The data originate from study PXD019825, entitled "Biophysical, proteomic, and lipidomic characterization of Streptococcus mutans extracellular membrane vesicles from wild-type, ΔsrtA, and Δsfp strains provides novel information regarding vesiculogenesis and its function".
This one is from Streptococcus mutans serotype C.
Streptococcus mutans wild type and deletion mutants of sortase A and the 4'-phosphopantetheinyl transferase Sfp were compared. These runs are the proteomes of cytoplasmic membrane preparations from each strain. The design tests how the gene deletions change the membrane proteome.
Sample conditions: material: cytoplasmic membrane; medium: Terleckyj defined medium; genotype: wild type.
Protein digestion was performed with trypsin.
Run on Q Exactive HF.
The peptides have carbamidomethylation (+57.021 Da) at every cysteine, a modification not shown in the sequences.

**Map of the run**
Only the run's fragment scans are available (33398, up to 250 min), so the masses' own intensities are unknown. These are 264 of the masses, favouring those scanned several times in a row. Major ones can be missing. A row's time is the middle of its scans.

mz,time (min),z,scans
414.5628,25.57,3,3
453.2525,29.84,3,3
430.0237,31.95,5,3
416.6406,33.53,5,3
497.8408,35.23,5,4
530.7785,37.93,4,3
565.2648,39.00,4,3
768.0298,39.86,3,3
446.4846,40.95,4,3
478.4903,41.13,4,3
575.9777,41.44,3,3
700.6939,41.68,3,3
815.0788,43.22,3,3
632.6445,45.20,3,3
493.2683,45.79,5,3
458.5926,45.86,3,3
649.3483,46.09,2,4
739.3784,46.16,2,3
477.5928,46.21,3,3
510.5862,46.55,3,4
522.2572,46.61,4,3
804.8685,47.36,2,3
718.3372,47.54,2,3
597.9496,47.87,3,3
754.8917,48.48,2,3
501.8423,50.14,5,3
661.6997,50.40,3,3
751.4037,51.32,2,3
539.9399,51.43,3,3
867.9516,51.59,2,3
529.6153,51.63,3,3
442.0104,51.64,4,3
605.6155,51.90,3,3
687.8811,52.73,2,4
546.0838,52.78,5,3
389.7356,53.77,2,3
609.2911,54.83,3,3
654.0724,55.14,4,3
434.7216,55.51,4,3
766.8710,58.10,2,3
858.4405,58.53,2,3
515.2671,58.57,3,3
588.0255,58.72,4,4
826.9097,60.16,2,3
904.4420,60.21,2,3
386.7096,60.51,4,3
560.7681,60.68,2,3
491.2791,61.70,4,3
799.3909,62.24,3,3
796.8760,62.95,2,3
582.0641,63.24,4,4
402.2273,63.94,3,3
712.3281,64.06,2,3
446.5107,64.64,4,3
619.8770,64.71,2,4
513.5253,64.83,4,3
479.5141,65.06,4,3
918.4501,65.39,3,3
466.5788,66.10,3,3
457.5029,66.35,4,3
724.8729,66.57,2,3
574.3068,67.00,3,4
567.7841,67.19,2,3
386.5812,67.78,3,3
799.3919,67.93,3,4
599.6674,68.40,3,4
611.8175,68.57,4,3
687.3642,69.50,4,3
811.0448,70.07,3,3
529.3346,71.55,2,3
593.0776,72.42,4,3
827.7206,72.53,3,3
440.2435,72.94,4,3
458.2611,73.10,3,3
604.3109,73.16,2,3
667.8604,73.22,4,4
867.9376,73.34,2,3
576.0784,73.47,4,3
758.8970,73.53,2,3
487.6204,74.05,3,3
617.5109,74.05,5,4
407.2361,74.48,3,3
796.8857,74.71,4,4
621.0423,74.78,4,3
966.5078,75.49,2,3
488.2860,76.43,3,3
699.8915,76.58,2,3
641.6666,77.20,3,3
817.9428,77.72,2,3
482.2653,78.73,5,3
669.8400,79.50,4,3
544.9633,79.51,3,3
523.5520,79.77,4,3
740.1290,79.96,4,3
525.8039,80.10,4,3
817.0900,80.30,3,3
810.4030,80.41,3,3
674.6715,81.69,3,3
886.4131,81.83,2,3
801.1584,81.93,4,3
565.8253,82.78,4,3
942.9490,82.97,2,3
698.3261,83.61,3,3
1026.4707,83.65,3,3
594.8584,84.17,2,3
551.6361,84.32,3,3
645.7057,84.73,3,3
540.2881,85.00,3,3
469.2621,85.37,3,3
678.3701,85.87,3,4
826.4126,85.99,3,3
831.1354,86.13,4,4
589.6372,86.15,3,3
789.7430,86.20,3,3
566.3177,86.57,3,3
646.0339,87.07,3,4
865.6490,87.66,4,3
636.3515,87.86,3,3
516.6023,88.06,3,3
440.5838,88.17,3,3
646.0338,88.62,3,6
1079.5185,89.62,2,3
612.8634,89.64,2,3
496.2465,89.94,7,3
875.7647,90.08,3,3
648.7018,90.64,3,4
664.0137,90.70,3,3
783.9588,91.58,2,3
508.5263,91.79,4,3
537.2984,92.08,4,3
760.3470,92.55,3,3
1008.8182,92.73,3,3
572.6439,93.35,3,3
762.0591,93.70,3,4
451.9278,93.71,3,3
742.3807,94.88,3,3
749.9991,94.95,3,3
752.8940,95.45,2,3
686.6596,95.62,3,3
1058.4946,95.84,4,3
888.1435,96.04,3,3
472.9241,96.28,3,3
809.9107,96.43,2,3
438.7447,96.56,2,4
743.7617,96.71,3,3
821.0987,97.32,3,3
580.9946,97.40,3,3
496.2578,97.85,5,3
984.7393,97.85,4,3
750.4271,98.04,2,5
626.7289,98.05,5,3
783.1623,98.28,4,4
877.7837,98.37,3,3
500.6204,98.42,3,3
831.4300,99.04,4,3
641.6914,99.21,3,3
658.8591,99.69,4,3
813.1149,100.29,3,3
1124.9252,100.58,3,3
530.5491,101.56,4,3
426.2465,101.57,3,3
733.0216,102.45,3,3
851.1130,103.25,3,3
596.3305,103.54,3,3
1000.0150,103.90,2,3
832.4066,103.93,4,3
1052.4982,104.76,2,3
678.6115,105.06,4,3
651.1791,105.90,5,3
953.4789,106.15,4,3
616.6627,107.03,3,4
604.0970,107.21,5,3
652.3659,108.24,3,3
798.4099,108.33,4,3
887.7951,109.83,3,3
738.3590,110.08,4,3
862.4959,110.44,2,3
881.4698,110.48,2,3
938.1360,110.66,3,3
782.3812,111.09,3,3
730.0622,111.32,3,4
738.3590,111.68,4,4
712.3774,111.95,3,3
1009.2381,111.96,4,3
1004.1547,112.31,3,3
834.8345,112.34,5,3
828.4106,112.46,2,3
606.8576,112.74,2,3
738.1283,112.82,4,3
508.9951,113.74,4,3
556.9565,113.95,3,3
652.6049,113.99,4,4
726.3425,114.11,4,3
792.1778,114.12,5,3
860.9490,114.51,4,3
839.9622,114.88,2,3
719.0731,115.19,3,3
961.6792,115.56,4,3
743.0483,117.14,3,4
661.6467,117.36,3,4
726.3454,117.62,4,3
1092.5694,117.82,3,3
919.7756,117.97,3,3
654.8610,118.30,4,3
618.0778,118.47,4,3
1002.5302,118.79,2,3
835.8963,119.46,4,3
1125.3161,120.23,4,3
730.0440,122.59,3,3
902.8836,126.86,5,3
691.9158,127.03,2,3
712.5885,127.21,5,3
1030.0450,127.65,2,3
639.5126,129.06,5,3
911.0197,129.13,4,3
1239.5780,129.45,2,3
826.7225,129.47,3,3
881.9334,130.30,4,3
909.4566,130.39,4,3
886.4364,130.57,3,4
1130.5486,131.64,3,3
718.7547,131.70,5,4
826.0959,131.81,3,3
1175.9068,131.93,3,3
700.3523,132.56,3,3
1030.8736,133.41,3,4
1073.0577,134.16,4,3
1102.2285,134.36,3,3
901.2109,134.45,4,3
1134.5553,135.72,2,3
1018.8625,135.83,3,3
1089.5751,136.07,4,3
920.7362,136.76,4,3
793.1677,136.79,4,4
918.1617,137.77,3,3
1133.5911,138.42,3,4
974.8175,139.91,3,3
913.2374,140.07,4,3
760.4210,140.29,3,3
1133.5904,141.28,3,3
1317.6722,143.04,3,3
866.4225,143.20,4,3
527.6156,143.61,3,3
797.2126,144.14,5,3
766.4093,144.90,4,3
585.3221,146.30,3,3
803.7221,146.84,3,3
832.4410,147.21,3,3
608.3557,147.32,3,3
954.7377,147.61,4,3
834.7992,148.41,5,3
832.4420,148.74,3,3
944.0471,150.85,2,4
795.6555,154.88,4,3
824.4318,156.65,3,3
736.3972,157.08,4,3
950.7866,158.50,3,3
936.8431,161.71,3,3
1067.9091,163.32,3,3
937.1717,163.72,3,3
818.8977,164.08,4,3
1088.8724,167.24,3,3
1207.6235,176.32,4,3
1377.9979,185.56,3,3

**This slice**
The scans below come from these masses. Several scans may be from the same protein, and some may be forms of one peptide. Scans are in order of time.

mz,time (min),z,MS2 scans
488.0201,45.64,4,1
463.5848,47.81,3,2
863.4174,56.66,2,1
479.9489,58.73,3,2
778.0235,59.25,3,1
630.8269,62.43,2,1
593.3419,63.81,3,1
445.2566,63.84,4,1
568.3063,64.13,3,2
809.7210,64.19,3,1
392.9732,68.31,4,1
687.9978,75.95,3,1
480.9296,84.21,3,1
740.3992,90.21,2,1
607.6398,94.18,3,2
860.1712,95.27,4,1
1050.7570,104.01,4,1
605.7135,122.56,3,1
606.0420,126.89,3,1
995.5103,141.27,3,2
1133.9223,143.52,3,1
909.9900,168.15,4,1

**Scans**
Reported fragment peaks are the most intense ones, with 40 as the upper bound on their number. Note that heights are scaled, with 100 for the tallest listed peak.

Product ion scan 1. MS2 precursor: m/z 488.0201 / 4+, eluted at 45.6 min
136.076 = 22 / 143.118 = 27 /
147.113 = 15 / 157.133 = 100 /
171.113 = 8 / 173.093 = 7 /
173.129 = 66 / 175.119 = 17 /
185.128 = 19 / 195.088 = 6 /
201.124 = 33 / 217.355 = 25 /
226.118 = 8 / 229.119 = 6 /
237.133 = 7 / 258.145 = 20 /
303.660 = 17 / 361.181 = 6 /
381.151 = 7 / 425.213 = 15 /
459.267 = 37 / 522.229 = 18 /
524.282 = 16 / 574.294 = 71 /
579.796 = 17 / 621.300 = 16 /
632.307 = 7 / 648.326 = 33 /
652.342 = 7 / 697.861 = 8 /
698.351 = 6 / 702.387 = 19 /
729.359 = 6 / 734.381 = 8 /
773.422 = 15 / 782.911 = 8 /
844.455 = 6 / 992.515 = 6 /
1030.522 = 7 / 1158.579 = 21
What each peak is:
175.12 y1
459.27 y4
574.29 y5
702.39 y6
773.42 y7
844.46 y8
1030.52 y10
1158.58 y12
579.80 y12++
648.33 y13++
697.86 y14++
782.91 y16++
185.13 b2
157.13 a2
143.12 int(IG-CO)
171.11 int(IG)
173.13 int(IS-CO)
195.09 int(HG)
201.12 int(IS)
237.13 int(VH)
258.15 int(SIG)
381.15 int(HGAD)
Peptide matches:
* AISIGIVHGADAAAKN[+0.9840]GNIR, near certain
From: PTS mannose/fructose/sorbose transporter subunit IIC (IGS65_009090, A0AAX1K234)

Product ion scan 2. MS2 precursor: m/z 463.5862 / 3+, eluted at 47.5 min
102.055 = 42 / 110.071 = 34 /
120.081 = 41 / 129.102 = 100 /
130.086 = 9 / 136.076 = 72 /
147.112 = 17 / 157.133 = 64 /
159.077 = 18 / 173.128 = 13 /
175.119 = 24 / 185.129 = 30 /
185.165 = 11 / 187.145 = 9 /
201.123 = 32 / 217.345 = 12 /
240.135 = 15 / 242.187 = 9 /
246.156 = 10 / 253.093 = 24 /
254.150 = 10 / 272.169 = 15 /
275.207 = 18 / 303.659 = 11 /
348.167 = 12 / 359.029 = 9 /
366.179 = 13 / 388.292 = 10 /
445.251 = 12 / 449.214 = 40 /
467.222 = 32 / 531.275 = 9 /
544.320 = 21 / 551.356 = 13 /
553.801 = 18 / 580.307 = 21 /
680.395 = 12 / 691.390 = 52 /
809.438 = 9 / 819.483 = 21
What each peak is:
147.11 y1
275.21 y2
388.29 y3
551.36 y4
680.40 y5
809.44 y6
253.09 b2
366.18 b3
467.22 b4
580.31 b5
129.10 y1-H2O
130.09 y1-NH3
348.17 b3-H2O
449.21 b4-H2O
102.06 immonium E
110.07 immonium H
136.08 immonium Y
Peptide matches:
* HDLTLEEYLKK, near certain
From: D-alanyl-D-alanine carboxypeptidase family protein (IGS65_008015, A0A0A8K896)

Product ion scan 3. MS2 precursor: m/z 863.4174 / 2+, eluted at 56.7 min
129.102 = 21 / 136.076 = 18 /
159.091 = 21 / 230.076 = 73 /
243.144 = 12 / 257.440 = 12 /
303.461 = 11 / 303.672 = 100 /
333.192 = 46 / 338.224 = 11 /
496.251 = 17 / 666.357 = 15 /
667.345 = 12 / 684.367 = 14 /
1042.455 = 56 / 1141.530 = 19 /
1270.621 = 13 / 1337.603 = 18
What each peak is:
333.19 y2
496.25 y3
1042.46 y8
1141.53 y9
230.08 b2
684.37 b6
129.10 y1-H2O
666.36 b6-H2O
667.35 b6-NH3
243.14 int(NK)
136.08 immonium Y
159.09 immonium W
Peptide matches:
* DNLNKVGMTEQYWK, very likely
From: Amino acid ABC transporter ATP-binding protein (IGS65_006615, A0AAX1K0U5)

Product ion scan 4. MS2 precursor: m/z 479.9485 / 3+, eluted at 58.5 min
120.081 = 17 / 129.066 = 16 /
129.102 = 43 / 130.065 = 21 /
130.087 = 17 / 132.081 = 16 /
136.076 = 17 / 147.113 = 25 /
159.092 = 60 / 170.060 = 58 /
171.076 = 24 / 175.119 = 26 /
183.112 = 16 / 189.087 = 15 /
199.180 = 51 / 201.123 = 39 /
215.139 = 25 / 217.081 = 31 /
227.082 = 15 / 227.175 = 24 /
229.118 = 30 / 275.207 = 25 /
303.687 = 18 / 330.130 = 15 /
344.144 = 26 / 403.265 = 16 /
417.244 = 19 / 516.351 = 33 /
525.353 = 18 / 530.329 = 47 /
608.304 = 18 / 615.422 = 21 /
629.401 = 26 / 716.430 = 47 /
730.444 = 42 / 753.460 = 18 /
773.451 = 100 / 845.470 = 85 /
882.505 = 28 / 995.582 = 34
What each peak is:
147.11 y1
275.21 y2
525.35 y4
753.46 y6
882.51 y7
995.58 y8
217.08 b2
129.10 y1-H2O
130.09 y1-NH3
189.09 a2
Peptide matches:
* TDIILEIDHLKK, near certain
From: Amino acid ABC transporter ATP-binding protein (IGS65_006615, A0AAX1K0U5)
Probably mixed in: WGSVLLER, charge 2, m/z 480.27; its peaks: y1 175.12, y3 417.24, y4 530.33, y5 629.40, y6 716.43, y7 773.45

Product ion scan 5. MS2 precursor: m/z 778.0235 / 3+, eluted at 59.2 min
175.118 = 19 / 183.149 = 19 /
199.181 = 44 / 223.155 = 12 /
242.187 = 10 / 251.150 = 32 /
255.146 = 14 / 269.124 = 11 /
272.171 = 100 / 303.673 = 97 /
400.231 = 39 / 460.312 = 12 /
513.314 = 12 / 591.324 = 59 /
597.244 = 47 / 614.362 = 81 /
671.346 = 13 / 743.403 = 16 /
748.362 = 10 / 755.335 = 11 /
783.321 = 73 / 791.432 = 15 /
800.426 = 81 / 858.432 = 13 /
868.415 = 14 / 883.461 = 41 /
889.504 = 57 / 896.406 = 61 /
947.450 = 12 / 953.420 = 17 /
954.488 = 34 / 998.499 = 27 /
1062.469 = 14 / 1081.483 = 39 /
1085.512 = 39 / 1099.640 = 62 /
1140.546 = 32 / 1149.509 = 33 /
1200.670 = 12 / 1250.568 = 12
What each peak is: no ion series assigned
Peptide matches: not identified

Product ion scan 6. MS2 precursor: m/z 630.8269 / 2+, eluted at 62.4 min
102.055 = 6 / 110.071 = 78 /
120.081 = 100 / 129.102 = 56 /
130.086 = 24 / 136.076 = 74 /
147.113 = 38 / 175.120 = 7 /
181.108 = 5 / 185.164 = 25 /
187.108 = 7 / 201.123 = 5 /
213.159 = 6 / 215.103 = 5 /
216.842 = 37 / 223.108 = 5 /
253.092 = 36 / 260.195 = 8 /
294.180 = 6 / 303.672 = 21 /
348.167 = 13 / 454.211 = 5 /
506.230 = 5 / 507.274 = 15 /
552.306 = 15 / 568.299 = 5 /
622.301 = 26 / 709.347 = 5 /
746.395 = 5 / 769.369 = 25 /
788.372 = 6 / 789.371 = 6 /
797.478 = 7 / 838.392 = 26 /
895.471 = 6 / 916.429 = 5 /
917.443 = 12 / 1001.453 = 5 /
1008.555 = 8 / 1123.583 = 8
Compared with scan 2, this peptide measures about 128.10 Da lighter. The peaks in common include that scan's b2 and y1. Moved by the same mass: that scan's y3 to 260.20 (y2 here), y5 to 552.31 (y4 here).
What each peak is:
147.11 y1
260.20 y2
552.31 y4
895.47 y7
1008.56 y8
1123.58 y9
253.09 b2
709.35 b6
838.39 b7
1001.45 b8
129.10 y1-H2O
130.09 y1-NH3
348.17 b3-H2O
102.06 immonium E
110.07 immonium H
136.08 immonium Y
Peptide matches:
* HDLTLEEYLK, near certain
From: D-alanyl-D-alanine carboxypeptidase family protein (IGS65_008015, A0A0A8K896)

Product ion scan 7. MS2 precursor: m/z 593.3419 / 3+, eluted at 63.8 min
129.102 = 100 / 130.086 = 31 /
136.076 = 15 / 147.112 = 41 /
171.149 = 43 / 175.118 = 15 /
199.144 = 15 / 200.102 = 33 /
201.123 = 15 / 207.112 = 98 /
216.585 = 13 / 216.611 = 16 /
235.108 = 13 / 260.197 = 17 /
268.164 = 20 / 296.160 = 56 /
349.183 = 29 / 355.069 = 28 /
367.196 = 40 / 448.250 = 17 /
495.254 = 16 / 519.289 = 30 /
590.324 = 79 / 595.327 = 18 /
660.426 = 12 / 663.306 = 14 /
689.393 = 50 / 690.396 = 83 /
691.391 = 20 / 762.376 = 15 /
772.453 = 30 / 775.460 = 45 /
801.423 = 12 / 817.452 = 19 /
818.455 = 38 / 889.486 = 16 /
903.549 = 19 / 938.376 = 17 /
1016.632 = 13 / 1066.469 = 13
What each peak is:
147.11 y1
660.43 y6
775.46 y7
903.55 y8
1016.63 y9
772.45 y14++
235.11 b2
663.31 b6
762.38 b7
129.10 y1-H2O
130.09 y1-NH3
207.11 a2
Peptide matches:
* SFGKNEVLKDISLTVK, very likely
From: Amino acid ABC transporter ATP-binding protein (IGS65_006615, A0AAX1K0U5)

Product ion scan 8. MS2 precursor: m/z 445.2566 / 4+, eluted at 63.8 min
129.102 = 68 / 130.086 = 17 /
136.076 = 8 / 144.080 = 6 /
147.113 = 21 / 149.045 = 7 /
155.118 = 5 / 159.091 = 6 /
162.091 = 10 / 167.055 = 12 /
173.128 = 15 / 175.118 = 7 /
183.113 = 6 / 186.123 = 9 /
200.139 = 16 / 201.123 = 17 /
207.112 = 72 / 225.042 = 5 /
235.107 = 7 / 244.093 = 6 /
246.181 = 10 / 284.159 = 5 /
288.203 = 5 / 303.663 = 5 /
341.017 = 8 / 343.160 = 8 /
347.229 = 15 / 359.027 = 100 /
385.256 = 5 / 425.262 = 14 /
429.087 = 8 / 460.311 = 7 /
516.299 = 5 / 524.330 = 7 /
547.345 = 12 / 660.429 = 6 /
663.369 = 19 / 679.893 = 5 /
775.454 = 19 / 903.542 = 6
The same neutral mass as scan 7, in a different charge state and at about the same time. Shared peaks include that scan's b2, y1, y6, y7 and y8.
What each peak is:
147.11 y1
246.18 y2
347.23 y3
460.31 y4
547.35 y5
660.43 y6
775.45 y7
903.54 y8
679.89 y12++
235.11 b2
129.10 y1-H2O
130.09 y1-NH3
207.11 a2
343.16 int(NEV)
Peptide matches:
* SFGKNEVLKDISLTVK, near certain
From: Amino acid ABC transporter ATP-binding protein (IGS65_006615, A0AAX1K0U5)

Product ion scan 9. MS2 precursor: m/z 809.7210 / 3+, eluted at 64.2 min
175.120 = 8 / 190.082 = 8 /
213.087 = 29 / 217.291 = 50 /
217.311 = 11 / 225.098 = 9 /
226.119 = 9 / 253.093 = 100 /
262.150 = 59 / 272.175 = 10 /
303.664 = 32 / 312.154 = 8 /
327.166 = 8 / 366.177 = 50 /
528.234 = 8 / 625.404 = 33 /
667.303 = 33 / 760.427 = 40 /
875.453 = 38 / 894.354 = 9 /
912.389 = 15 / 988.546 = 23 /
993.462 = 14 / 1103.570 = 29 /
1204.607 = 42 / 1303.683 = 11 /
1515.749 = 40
What each peak is:
175.12 y1
262.15 y2
760.43 y7
875.45 y8
988.55 y9
1103.57 y10
1204.61 y11
1303.68 y12
1515.75 y14
253.09 b2
366.18 b3
667.30 b6
912.39 b8
225.10 a2
213.09 int(PD)
312.15 int(PDV)
Peptide matches:
* DHITAEMNPDVTDIDGVKVDSR, near certain
From: D-alanyl-D-alanine carboxypeptidase family protein (IGS65_008015, A0A0A8K896)

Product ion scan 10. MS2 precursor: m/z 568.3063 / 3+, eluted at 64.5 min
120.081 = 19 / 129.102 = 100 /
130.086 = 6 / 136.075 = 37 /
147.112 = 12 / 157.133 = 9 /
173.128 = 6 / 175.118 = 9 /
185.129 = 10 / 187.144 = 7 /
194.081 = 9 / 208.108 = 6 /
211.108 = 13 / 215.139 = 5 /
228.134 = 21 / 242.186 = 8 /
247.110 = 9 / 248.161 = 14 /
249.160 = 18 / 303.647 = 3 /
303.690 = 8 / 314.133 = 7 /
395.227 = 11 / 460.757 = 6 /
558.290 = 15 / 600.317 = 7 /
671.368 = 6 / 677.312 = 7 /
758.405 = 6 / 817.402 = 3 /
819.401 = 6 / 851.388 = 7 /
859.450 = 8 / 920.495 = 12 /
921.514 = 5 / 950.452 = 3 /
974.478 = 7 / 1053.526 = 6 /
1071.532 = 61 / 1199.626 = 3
What each peak is:
147.11 y1
248.16 y2
395.23 y3
558.29 y4
671.37 y5
758.41 y6
859.45 y7
974.48 y8
1071.53 y9
1199.63 y10
600.32 y10++
228.13 b2
129.10 y1-H2O
130.09 y1-NH3
1053.53 y9-H2O
211.11 b2-NH3
242.19 int(LK)
314.13 int(PDT)
677.31 int(PDTSLY)
120.08 immonium F
136.08 immonium Y
Peptide matches:
* VQYLKPDTSLYFTK, near certain
From: Putative two-component membrane permease complex subunit SMU_746c (SMU_746c, Q8DUY4)

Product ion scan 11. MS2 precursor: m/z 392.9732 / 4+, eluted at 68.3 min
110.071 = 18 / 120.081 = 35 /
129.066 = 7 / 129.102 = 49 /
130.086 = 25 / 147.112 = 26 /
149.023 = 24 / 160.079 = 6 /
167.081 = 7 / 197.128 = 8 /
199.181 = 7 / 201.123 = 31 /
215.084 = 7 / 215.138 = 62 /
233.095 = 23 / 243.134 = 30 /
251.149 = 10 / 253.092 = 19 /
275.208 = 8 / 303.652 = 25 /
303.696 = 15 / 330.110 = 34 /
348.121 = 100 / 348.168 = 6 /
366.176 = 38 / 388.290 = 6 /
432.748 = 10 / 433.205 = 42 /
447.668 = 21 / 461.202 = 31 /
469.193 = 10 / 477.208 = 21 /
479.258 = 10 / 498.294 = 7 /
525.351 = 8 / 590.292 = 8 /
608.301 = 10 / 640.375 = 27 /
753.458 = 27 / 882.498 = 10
Compared with scan 4, the neutral mass is about 131.04 Da heavier. The peaks in common include scan 4's y1, y2, y4, y6 and y7. Shifted by that mass: scan 4's b2 to 348.12 (b3 here).
What each peak is:
147.11 y1
275.21 y2
388.29 y3
525.35 y4
640.38 y5
753.46 y6
882.50 y7
498.29 y8++
233.10 b2
348.12 b3
461.20 b4
129.10 y1-H2O
130.09 y1-NH3
432.75 y7-H2O++
215.08 b2-H2O
330.11 b3-H2O
215.14 int(LE-CO)
243.13 int(LE)
251.15 int(HL)
253.09 int(DH)
366.18 int(IDH)
479.26 int(IDHL)
110.07 immonium H
Peptide matches:
* MTDIILEIDHLKK, near certain
From: Amino acid ABC transporter ATP-binding protein (IGS65_006615, A0AAX1K0U5)

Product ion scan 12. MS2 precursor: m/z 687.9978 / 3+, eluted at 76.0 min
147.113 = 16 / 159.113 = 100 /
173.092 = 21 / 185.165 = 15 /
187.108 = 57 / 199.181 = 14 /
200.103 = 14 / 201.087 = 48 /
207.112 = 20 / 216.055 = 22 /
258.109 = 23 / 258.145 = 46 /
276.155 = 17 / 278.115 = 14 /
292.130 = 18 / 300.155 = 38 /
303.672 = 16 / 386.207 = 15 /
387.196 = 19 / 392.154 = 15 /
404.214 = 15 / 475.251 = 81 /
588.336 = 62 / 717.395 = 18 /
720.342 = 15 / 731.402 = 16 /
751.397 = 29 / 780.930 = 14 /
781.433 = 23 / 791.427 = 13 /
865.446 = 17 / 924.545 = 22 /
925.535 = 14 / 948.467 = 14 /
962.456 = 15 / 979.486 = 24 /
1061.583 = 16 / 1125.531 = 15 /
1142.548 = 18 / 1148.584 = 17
What each peak is:
147.11 y1
276.16 y2
404.21 y3
475.25 y4
588.34 y5
751.40 y6
865.45 y7
979.49 y8
1142.55 y9
187.11 b2
258.15 b3
386.21 y3-H2O
962.46 y8-NH3
1125.53 y9-NH3
159.11 a2
200.10 int(AQ)
258.11 int(QE)
278.12 int(YN)
292.13 int(YQ)
392.15 int(YNN)
Peptide matches:
* SVAYQEELYNNYIAQEK, near certain
From: D-alanyl-D-alanine carboxypeptidase family protein (IGS65_008015, A0A0A8K896)

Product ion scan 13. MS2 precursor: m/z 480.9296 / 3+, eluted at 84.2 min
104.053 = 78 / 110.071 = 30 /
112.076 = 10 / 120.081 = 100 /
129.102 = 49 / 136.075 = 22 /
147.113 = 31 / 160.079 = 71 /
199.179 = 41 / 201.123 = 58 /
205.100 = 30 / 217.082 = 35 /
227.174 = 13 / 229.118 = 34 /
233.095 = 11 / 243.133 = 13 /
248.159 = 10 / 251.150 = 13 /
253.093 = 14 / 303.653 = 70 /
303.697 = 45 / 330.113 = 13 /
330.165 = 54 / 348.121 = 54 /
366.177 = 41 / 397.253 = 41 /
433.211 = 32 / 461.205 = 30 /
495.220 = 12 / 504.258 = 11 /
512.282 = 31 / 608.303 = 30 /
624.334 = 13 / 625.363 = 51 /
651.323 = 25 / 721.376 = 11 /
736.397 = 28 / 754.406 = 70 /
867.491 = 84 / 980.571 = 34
Relative to scan 11, this peptide measures about 128.10 Da lighter. The peaks in common include scan 11's b2, b3, b4 and y1. Shifted by that mass: scan 11's y4 to 397.25 (y3 here), y5 to 512.28 (y4 here), y6 to 625.36 (y5 here), y7 to 754.41 (y6 here).
What each peak is:
147.11 y1
397.25 y3
512.28 y4
625.36 y5
754.41 y6
867.49 y7
980.57 y8
233.10 b2
348.12 b3
461.21 b4
129.10 y1-H2O
736.40 y6-H2O
330.11 b3-H2O
205.10 a2
433.21 a4
199.18 int(II-CO)
201.12 int(DI-CO)
217.08 int(TD)
227.17 int(II)
229.12 int(DI)
243.13 int(LE)
251.15 int(HL)
253.09 int(DH)
330.17 int(TDI)
366.18 int(IDH)
495.22 int(EIDH)
104.05 immonium M
110.07 immonium H
Peptide matches:
* MTDIILEIDHLK, near certain
From: Amino acid ABC transporter ATP-binding protein (IGS65_006615, A0AAX1K0U5)

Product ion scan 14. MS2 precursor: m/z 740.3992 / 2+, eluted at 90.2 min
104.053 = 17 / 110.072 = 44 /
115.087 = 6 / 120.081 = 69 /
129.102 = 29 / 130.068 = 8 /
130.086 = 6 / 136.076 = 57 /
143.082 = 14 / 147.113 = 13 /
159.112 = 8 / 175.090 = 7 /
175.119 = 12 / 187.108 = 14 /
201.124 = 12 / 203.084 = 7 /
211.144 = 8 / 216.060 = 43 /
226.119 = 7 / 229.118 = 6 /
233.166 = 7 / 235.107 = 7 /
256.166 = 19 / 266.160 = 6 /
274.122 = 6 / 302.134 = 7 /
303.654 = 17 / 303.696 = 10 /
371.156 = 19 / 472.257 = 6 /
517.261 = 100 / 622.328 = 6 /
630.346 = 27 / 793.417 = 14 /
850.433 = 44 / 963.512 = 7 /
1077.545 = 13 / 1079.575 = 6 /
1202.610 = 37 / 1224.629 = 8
What each peak is:
147.11 y1
517.26 y5
630.35 y6
793.42 y7
1077.55 y10
1224.63 y11
143.08 b2
256.17 b3
850.43 b8
963.51 b9
129.10 y1-H2O
130.09 y1-NH3
115.09 a2
211.14 int(LP)
371.16 int(PSAD)
120.08 immonium F
136.08 immonium Y
Peptide matches:
* AAIFNLGYLPSADK, near certain
From: Class I SAM-dependent methyltransferase (IGS65_000290, A0AAX1K2E4)

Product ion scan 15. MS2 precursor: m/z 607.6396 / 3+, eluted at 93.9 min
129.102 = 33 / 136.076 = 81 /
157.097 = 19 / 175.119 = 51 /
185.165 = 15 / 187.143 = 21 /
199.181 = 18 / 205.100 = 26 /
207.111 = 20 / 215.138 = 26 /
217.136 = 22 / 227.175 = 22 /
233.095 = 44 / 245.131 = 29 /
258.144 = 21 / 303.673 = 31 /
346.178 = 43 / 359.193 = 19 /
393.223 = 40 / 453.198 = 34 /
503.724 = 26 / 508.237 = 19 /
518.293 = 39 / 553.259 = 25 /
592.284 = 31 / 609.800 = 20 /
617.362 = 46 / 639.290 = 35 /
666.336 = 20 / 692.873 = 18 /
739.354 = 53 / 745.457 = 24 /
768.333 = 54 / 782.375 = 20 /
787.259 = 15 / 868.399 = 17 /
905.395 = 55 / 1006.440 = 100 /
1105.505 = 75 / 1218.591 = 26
What each peak is:
175.12 y1
393.22 y3
639.29 y5
768.33 y6
905.40 y7
453.20 y7++
1006.44 y8
503.72 y8++
1105.51 y9
553.26 y9++
1218.59 y10
609.80 y10++
666.34 y11++
782.38 y13++
258.14 b3
359.19 b4
518.29 b10-H2O++
187.14 int(LT-CO)
199.18 int(LI-CO)
205.10 int(TM-CO)
215.14 int(LT)
217.14 int(ML-CO)
227.18 int(LI)
233.10 int(TM)
245.13 int(ML)
346.18 int(LTM)
Peptide matches:
* SGLTMLIVTHEMDFAR, near certain
From: Amino acid ABC transporter ATP-binding protein (IGS65_006615, A0AAX1K0U5)

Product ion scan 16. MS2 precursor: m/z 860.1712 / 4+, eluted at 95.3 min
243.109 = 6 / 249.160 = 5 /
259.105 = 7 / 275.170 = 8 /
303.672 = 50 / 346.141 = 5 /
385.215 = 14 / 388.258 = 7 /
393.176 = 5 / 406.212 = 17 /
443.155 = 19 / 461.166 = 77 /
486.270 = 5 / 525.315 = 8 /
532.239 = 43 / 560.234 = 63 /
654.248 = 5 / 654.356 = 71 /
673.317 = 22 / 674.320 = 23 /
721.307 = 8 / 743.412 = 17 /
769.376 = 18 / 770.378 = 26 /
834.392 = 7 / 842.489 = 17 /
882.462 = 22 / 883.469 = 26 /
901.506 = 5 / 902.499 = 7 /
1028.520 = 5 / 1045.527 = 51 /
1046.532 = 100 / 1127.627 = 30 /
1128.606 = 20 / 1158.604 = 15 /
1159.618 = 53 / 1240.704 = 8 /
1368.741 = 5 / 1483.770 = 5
What each peak is:
388.26 y4
525.32 y5
743.41 y7
842.49 y8
1127.63 y11
1240.70 y12
1368.74 y13
Peptide matches:
* ASGSENAAHSTQADSAEIDLNQIDAVVFAHGIAK, toss-up
From: a variant or close relative of PTS system mannitol-specific EIICB component (mtlA, Q9KJ75), if the peptide is right

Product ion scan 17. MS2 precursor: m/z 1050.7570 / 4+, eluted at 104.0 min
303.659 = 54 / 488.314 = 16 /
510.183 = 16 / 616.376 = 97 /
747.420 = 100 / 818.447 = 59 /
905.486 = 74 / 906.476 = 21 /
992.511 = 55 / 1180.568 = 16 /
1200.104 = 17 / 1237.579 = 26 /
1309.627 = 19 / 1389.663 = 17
What each peak is:
488.31 y4
616.38 y6
747.42 y7
818.45 y8
905.49 y9
992.51 y10
1180.57 y12
1237.58 y13
1309.63 y25-NH3++
Peptide matches:
* GQAVTEPNLHSDITTDNIHQIIFACDAGMGSSAMGASILR isolated at M+1, toss-up
From: PTS system mannitol-specific EIICB component (mtlA, Q9KJ75), if the peptide is right

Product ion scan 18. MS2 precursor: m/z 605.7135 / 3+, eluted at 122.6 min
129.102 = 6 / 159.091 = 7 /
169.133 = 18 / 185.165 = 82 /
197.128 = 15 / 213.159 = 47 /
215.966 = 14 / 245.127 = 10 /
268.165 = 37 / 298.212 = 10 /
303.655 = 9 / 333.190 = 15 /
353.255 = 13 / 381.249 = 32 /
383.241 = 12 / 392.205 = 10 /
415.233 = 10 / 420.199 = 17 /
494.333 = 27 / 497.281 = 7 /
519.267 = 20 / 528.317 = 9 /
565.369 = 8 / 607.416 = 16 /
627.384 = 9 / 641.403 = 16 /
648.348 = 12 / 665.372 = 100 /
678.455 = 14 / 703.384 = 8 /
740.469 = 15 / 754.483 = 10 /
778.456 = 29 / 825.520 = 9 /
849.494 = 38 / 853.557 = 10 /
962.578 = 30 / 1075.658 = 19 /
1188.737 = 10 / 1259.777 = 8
What each peak is:
383.24 y3
497.28 y4
665.37 y6
333.19 y6++
778.46 y7
849.49 y8
962.58 y9
1075.66 y10
1188.74 y11
1259.78 y12
213.16 b2
627.38 b6
740.47 b7
853.56 b8
129.10 y1-H2O
648.35 y6-NH3
185.17 a2
169.13 int(PV-CO)
197.13 int(PV)
245.13 int(FP)
268.17 int(PVA)
298.21 int(ALL)
381.25 int(PVAL)
415.23 int(FPVA)
420.20 int(PANH)
494.33 int(PVALL)
519.27 int(PANHV)
607.42 int(PVALLL)
Peptide matches:
* IVFPVALLLALPANHVK, near certain
From: PTS mannose/fructose/sorbose transporter subunit IIC (IGS65_009090, A0AAX1K234)

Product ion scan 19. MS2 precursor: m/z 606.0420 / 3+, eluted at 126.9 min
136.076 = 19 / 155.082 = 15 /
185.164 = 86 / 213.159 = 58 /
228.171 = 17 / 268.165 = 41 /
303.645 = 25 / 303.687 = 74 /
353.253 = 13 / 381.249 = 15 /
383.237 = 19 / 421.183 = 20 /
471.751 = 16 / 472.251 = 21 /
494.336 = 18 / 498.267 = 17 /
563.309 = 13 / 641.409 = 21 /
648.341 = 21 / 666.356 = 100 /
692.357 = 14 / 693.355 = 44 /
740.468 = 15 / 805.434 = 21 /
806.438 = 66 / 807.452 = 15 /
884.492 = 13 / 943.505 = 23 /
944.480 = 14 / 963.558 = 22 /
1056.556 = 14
Relative to scan 18, this peptide measures about 0.99 Da heavier. Shared peaks include scan 18's b2, b7 and y3. Moved by the same mass: that scan's y4 to 498.27, y6 to 666.36, y9 to 963.56.
What each peak is:
383.24 y3
498.27 y4
666.36 y6
963.56 y9
213.16 b2
740.47 b7
228.17 y2-H2O
185.16 a2
268.17 int(PVA)
381.25 int(PVAL)
421.18 int(PAN[+0.9840]H)
494.34 int(PVALL)
Peptide matches:
* IVFPVALLLALPAN[+0.9840]HVK, very likely
From: PTS mannose/fructose/sorbose transporter subunit IIC (IGS65_009090, A0AAX1K234)

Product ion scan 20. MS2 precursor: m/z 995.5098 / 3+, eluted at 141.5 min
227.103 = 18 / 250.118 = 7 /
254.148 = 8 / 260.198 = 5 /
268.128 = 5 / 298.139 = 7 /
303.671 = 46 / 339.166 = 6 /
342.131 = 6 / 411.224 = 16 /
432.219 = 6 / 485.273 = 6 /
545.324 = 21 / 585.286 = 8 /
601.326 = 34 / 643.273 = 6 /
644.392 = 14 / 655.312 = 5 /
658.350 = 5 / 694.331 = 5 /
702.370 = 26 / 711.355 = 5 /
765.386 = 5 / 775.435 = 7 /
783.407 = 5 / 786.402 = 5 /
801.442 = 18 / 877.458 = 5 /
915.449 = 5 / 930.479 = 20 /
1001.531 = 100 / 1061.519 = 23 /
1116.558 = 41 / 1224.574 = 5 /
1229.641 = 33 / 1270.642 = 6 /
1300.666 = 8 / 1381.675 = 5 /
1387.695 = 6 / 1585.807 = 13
What each peak is:
260.20 y2
545.32 y5
644.39 y6
775.44 y7
1001.53 y9
1116.56 y10
1229.64 y11
1300.67 y12
1387.70 y13
1585.81 y15
915.45 y17++
485.27 b5
711.36 b7
254.15 b3-H2O
694.33 b7-NH3
765.39 b8-NH3
1381.68 b13-H2O
227.10 int(PE)
298.14 int(PEA)
342.13 int(DEP)
411.22 int(PEAI)
585.29 int(PTSALD)
643.27 int(PEMVGE)
Peptide matches:
* ALSVNPEAILFDEPTSALDPEMVGEVLK, very likely
From: Amino acid ABC transporter ATP-binding protein (IGS65_006615, A0AAX1K0U5)
Probably mixed in: ILTLEESLEFLNDDEYMEVTPESIR, charge 3, m/z 995.81; its peaks: y5 601.33, y7 801.44, y8 930.48, y9 1061.52

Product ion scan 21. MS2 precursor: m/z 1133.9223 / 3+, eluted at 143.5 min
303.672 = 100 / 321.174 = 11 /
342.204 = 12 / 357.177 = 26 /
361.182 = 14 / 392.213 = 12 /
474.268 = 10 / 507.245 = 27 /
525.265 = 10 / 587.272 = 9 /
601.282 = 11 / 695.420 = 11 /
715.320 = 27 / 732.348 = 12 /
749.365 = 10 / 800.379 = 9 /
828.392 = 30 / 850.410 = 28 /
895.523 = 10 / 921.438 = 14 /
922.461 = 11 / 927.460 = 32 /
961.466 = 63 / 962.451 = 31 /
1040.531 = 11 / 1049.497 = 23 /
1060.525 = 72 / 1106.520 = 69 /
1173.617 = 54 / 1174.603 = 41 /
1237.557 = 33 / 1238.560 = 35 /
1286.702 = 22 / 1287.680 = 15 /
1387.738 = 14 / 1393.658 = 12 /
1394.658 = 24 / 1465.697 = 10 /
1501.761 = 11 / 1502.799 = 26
What each peak is:
361.18 y3
474.27 y4
732.35 y6
961.47 y8
1060.53 y9
1173.62 y10
1286.70 y11
1387.74 y12
1501.76 y13
357.18 b4
715.32 y6-NH3
Peptide matches:
* AGLDISVSNQAISNLQDTANTLIVTQEELADR, very likely
From: PTS system mannitol-specific EIICB component (mtlA, Q9KJ75)
Probably mixed in: DLIEEDLVITVADKPVALAGVMGGAATEIDASSK, charge 3, m/z 1133.59; its peaks: y3 321.17, b3 342.20, y4 392.21, y7 749.37, y8 850.41, b8 927.46, y15 1393.66

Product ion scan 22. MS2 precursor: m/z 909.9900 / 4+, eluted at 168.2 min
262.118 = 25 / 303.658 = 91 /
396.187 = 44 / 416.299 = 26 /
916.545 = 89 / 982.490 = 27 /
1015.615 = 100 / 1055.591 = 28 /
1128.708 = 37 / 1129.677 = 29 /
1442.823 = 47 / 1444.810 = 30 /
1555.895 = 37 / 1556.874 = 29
What each peak is:
416.30 y3
916.55 y8
1015.62 y9
1128.71 y10
1442.82 y13
1555.90 y14
1055.59 y19++
396.19 b4-H2O
262.12 int(FN)
Peptide matches:
* ENLGMVFQSFNLFNNLNVLENAIVAQTTVLKR, toss-up
From: Amino acid ABC transporter ATP-binding protein (IGS65_006615, A0AAX1K0U5), if the peptide is right

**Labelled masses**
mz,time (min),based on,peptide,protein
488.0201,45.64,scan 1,AISIGIVHGADAAAKN[+0.9840]GNIR,PTS mannose/fructose/sorbose transporter subunit IIC (A0AAX1K234)
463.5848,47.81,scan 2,HDLTLEEYLKK,D-alanyl-D-alanine carboxypeptidase family protein (A0A0A8K896)
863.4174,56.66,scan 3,DNLNKVGMTEQYWK,Amino acid ABC transporter ATP-binding protein (A0AAX1K0U5)
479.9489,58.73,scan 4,TDIILEIDHLKK,Amino acid ABC transporter ATP-binding protein (A0AAX1K0U5)
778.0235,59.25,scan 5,not assigned,-
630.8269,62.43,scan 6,HDLTLEEYLK,D-alanyl-D-alanine carboxypeptidase family protein (A0A0A8K896)
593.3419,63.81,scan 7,SFGKNEVLKDISLTVK,Amino acid ABC transporter ATP-binding protein (A0AAX1K0U5)
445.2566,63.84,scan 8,SFGKNEVLKDISLTVK,Amino acid ABC transporter ATP-binding protein (A0AAX1K0U5)
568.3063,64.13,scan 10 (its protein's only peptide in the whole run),VQYLKPDTSLYFTK,SMU_746c (rests on one peptide)
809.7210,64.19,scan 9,DHITAEMNPDVTDIDGVKVDSR,D-alanyl-D-alanine carboxypeptidase family protein (A0A0A8K896)
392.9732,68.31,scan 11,MTDIILEIDHLKK,Amino acid ABC transporter ATP-binding protein (A0AAX1K0U5)
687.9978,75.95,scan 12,SVAYQEELYNNYIAQEK,D-alanyl-D-alanine carboxypeptidase family protein (A0A0A8K896)
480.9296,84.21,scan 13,MTDIILEIDHLK,Amino acid ABC transporter ATP-binding protein (A0AAX1K0U5)
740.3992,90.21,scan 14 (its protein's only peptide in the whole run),AAIFNLGYLPSADK,Class I SAM-dependent methyltransferase (A0AAX1K2E4) (rests on one peptide)
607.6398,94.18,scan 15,SGLTMLIVTHEMDFAR,Amino acid ABC transporter ATP-binding protein (A0AAX1K0U5)
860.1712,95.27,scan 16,ASGSENAAHSTQADSAEIDLNQIDAVVFAHGIAK (uncertain),"a variant or close relative of mtlA, if the peptide is right"
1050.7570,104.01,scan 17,GQAVTEPNLHSDITTDNIHQIIFACDAGMGSSAMGASILR isolated at M+1 (uncertain),"mtlA, if the peptide is right"
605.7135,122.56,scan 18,IVFPVALLLALPANHVK,PTS mannose/fructose/sorbose transporter subunit IIC (A0AAX1K234)
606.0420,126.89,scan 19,IVFPVALLLALPAN[+0.9840]HVK,PTS mannose/fructose/sorbose transporter subunit IIC (A0AAX1K234)
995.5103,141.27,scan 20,ALSVNPEAILFDEPTSALDPEMVGEVLK,Amino acid ABC transporter ATP-binding protein (A0AAX1K0U5)
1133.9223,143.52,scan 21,AGLDISVSNQAISNLQDTANTLIVTQEELADR,mtlA
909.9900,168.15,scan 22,ENLGMVFQSFNLFNNLNVLENAIVAQTTVLKR (uncertain),"Amino acid ABC transporter ATP-binding protein (A0AAX1K0U5), if the peptide is right"

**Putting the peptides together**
- Scans 1, 18 and 19: 2 peptides of PTS mannose/fructose/sorbose transporter subunit IIC (IGS65_009090, A0AAX1K234). These scans cover residues 117-136 and 153-169 of its 272 residues.
- Scans 2, 6, 9 and 12: 4 peptides of D-alanyl-D-alanine carboxypeptidase family protein (IGS65_008015, A0A0A8K896). These scans cover residues 75-96, 123-139 and 235-245 of its 249 residues.
- Scans 3, 4, 7, 8, 11, 13, 15 and 20: 7 peptides of Amino acid ABC transporter ATP-binding protein (IGS65_006615, A0AAX1K0U5). These scans cover residues 1-29, 123-136, 155-182 and 190-205 of its 246 residues. Scan 22 may belong here too.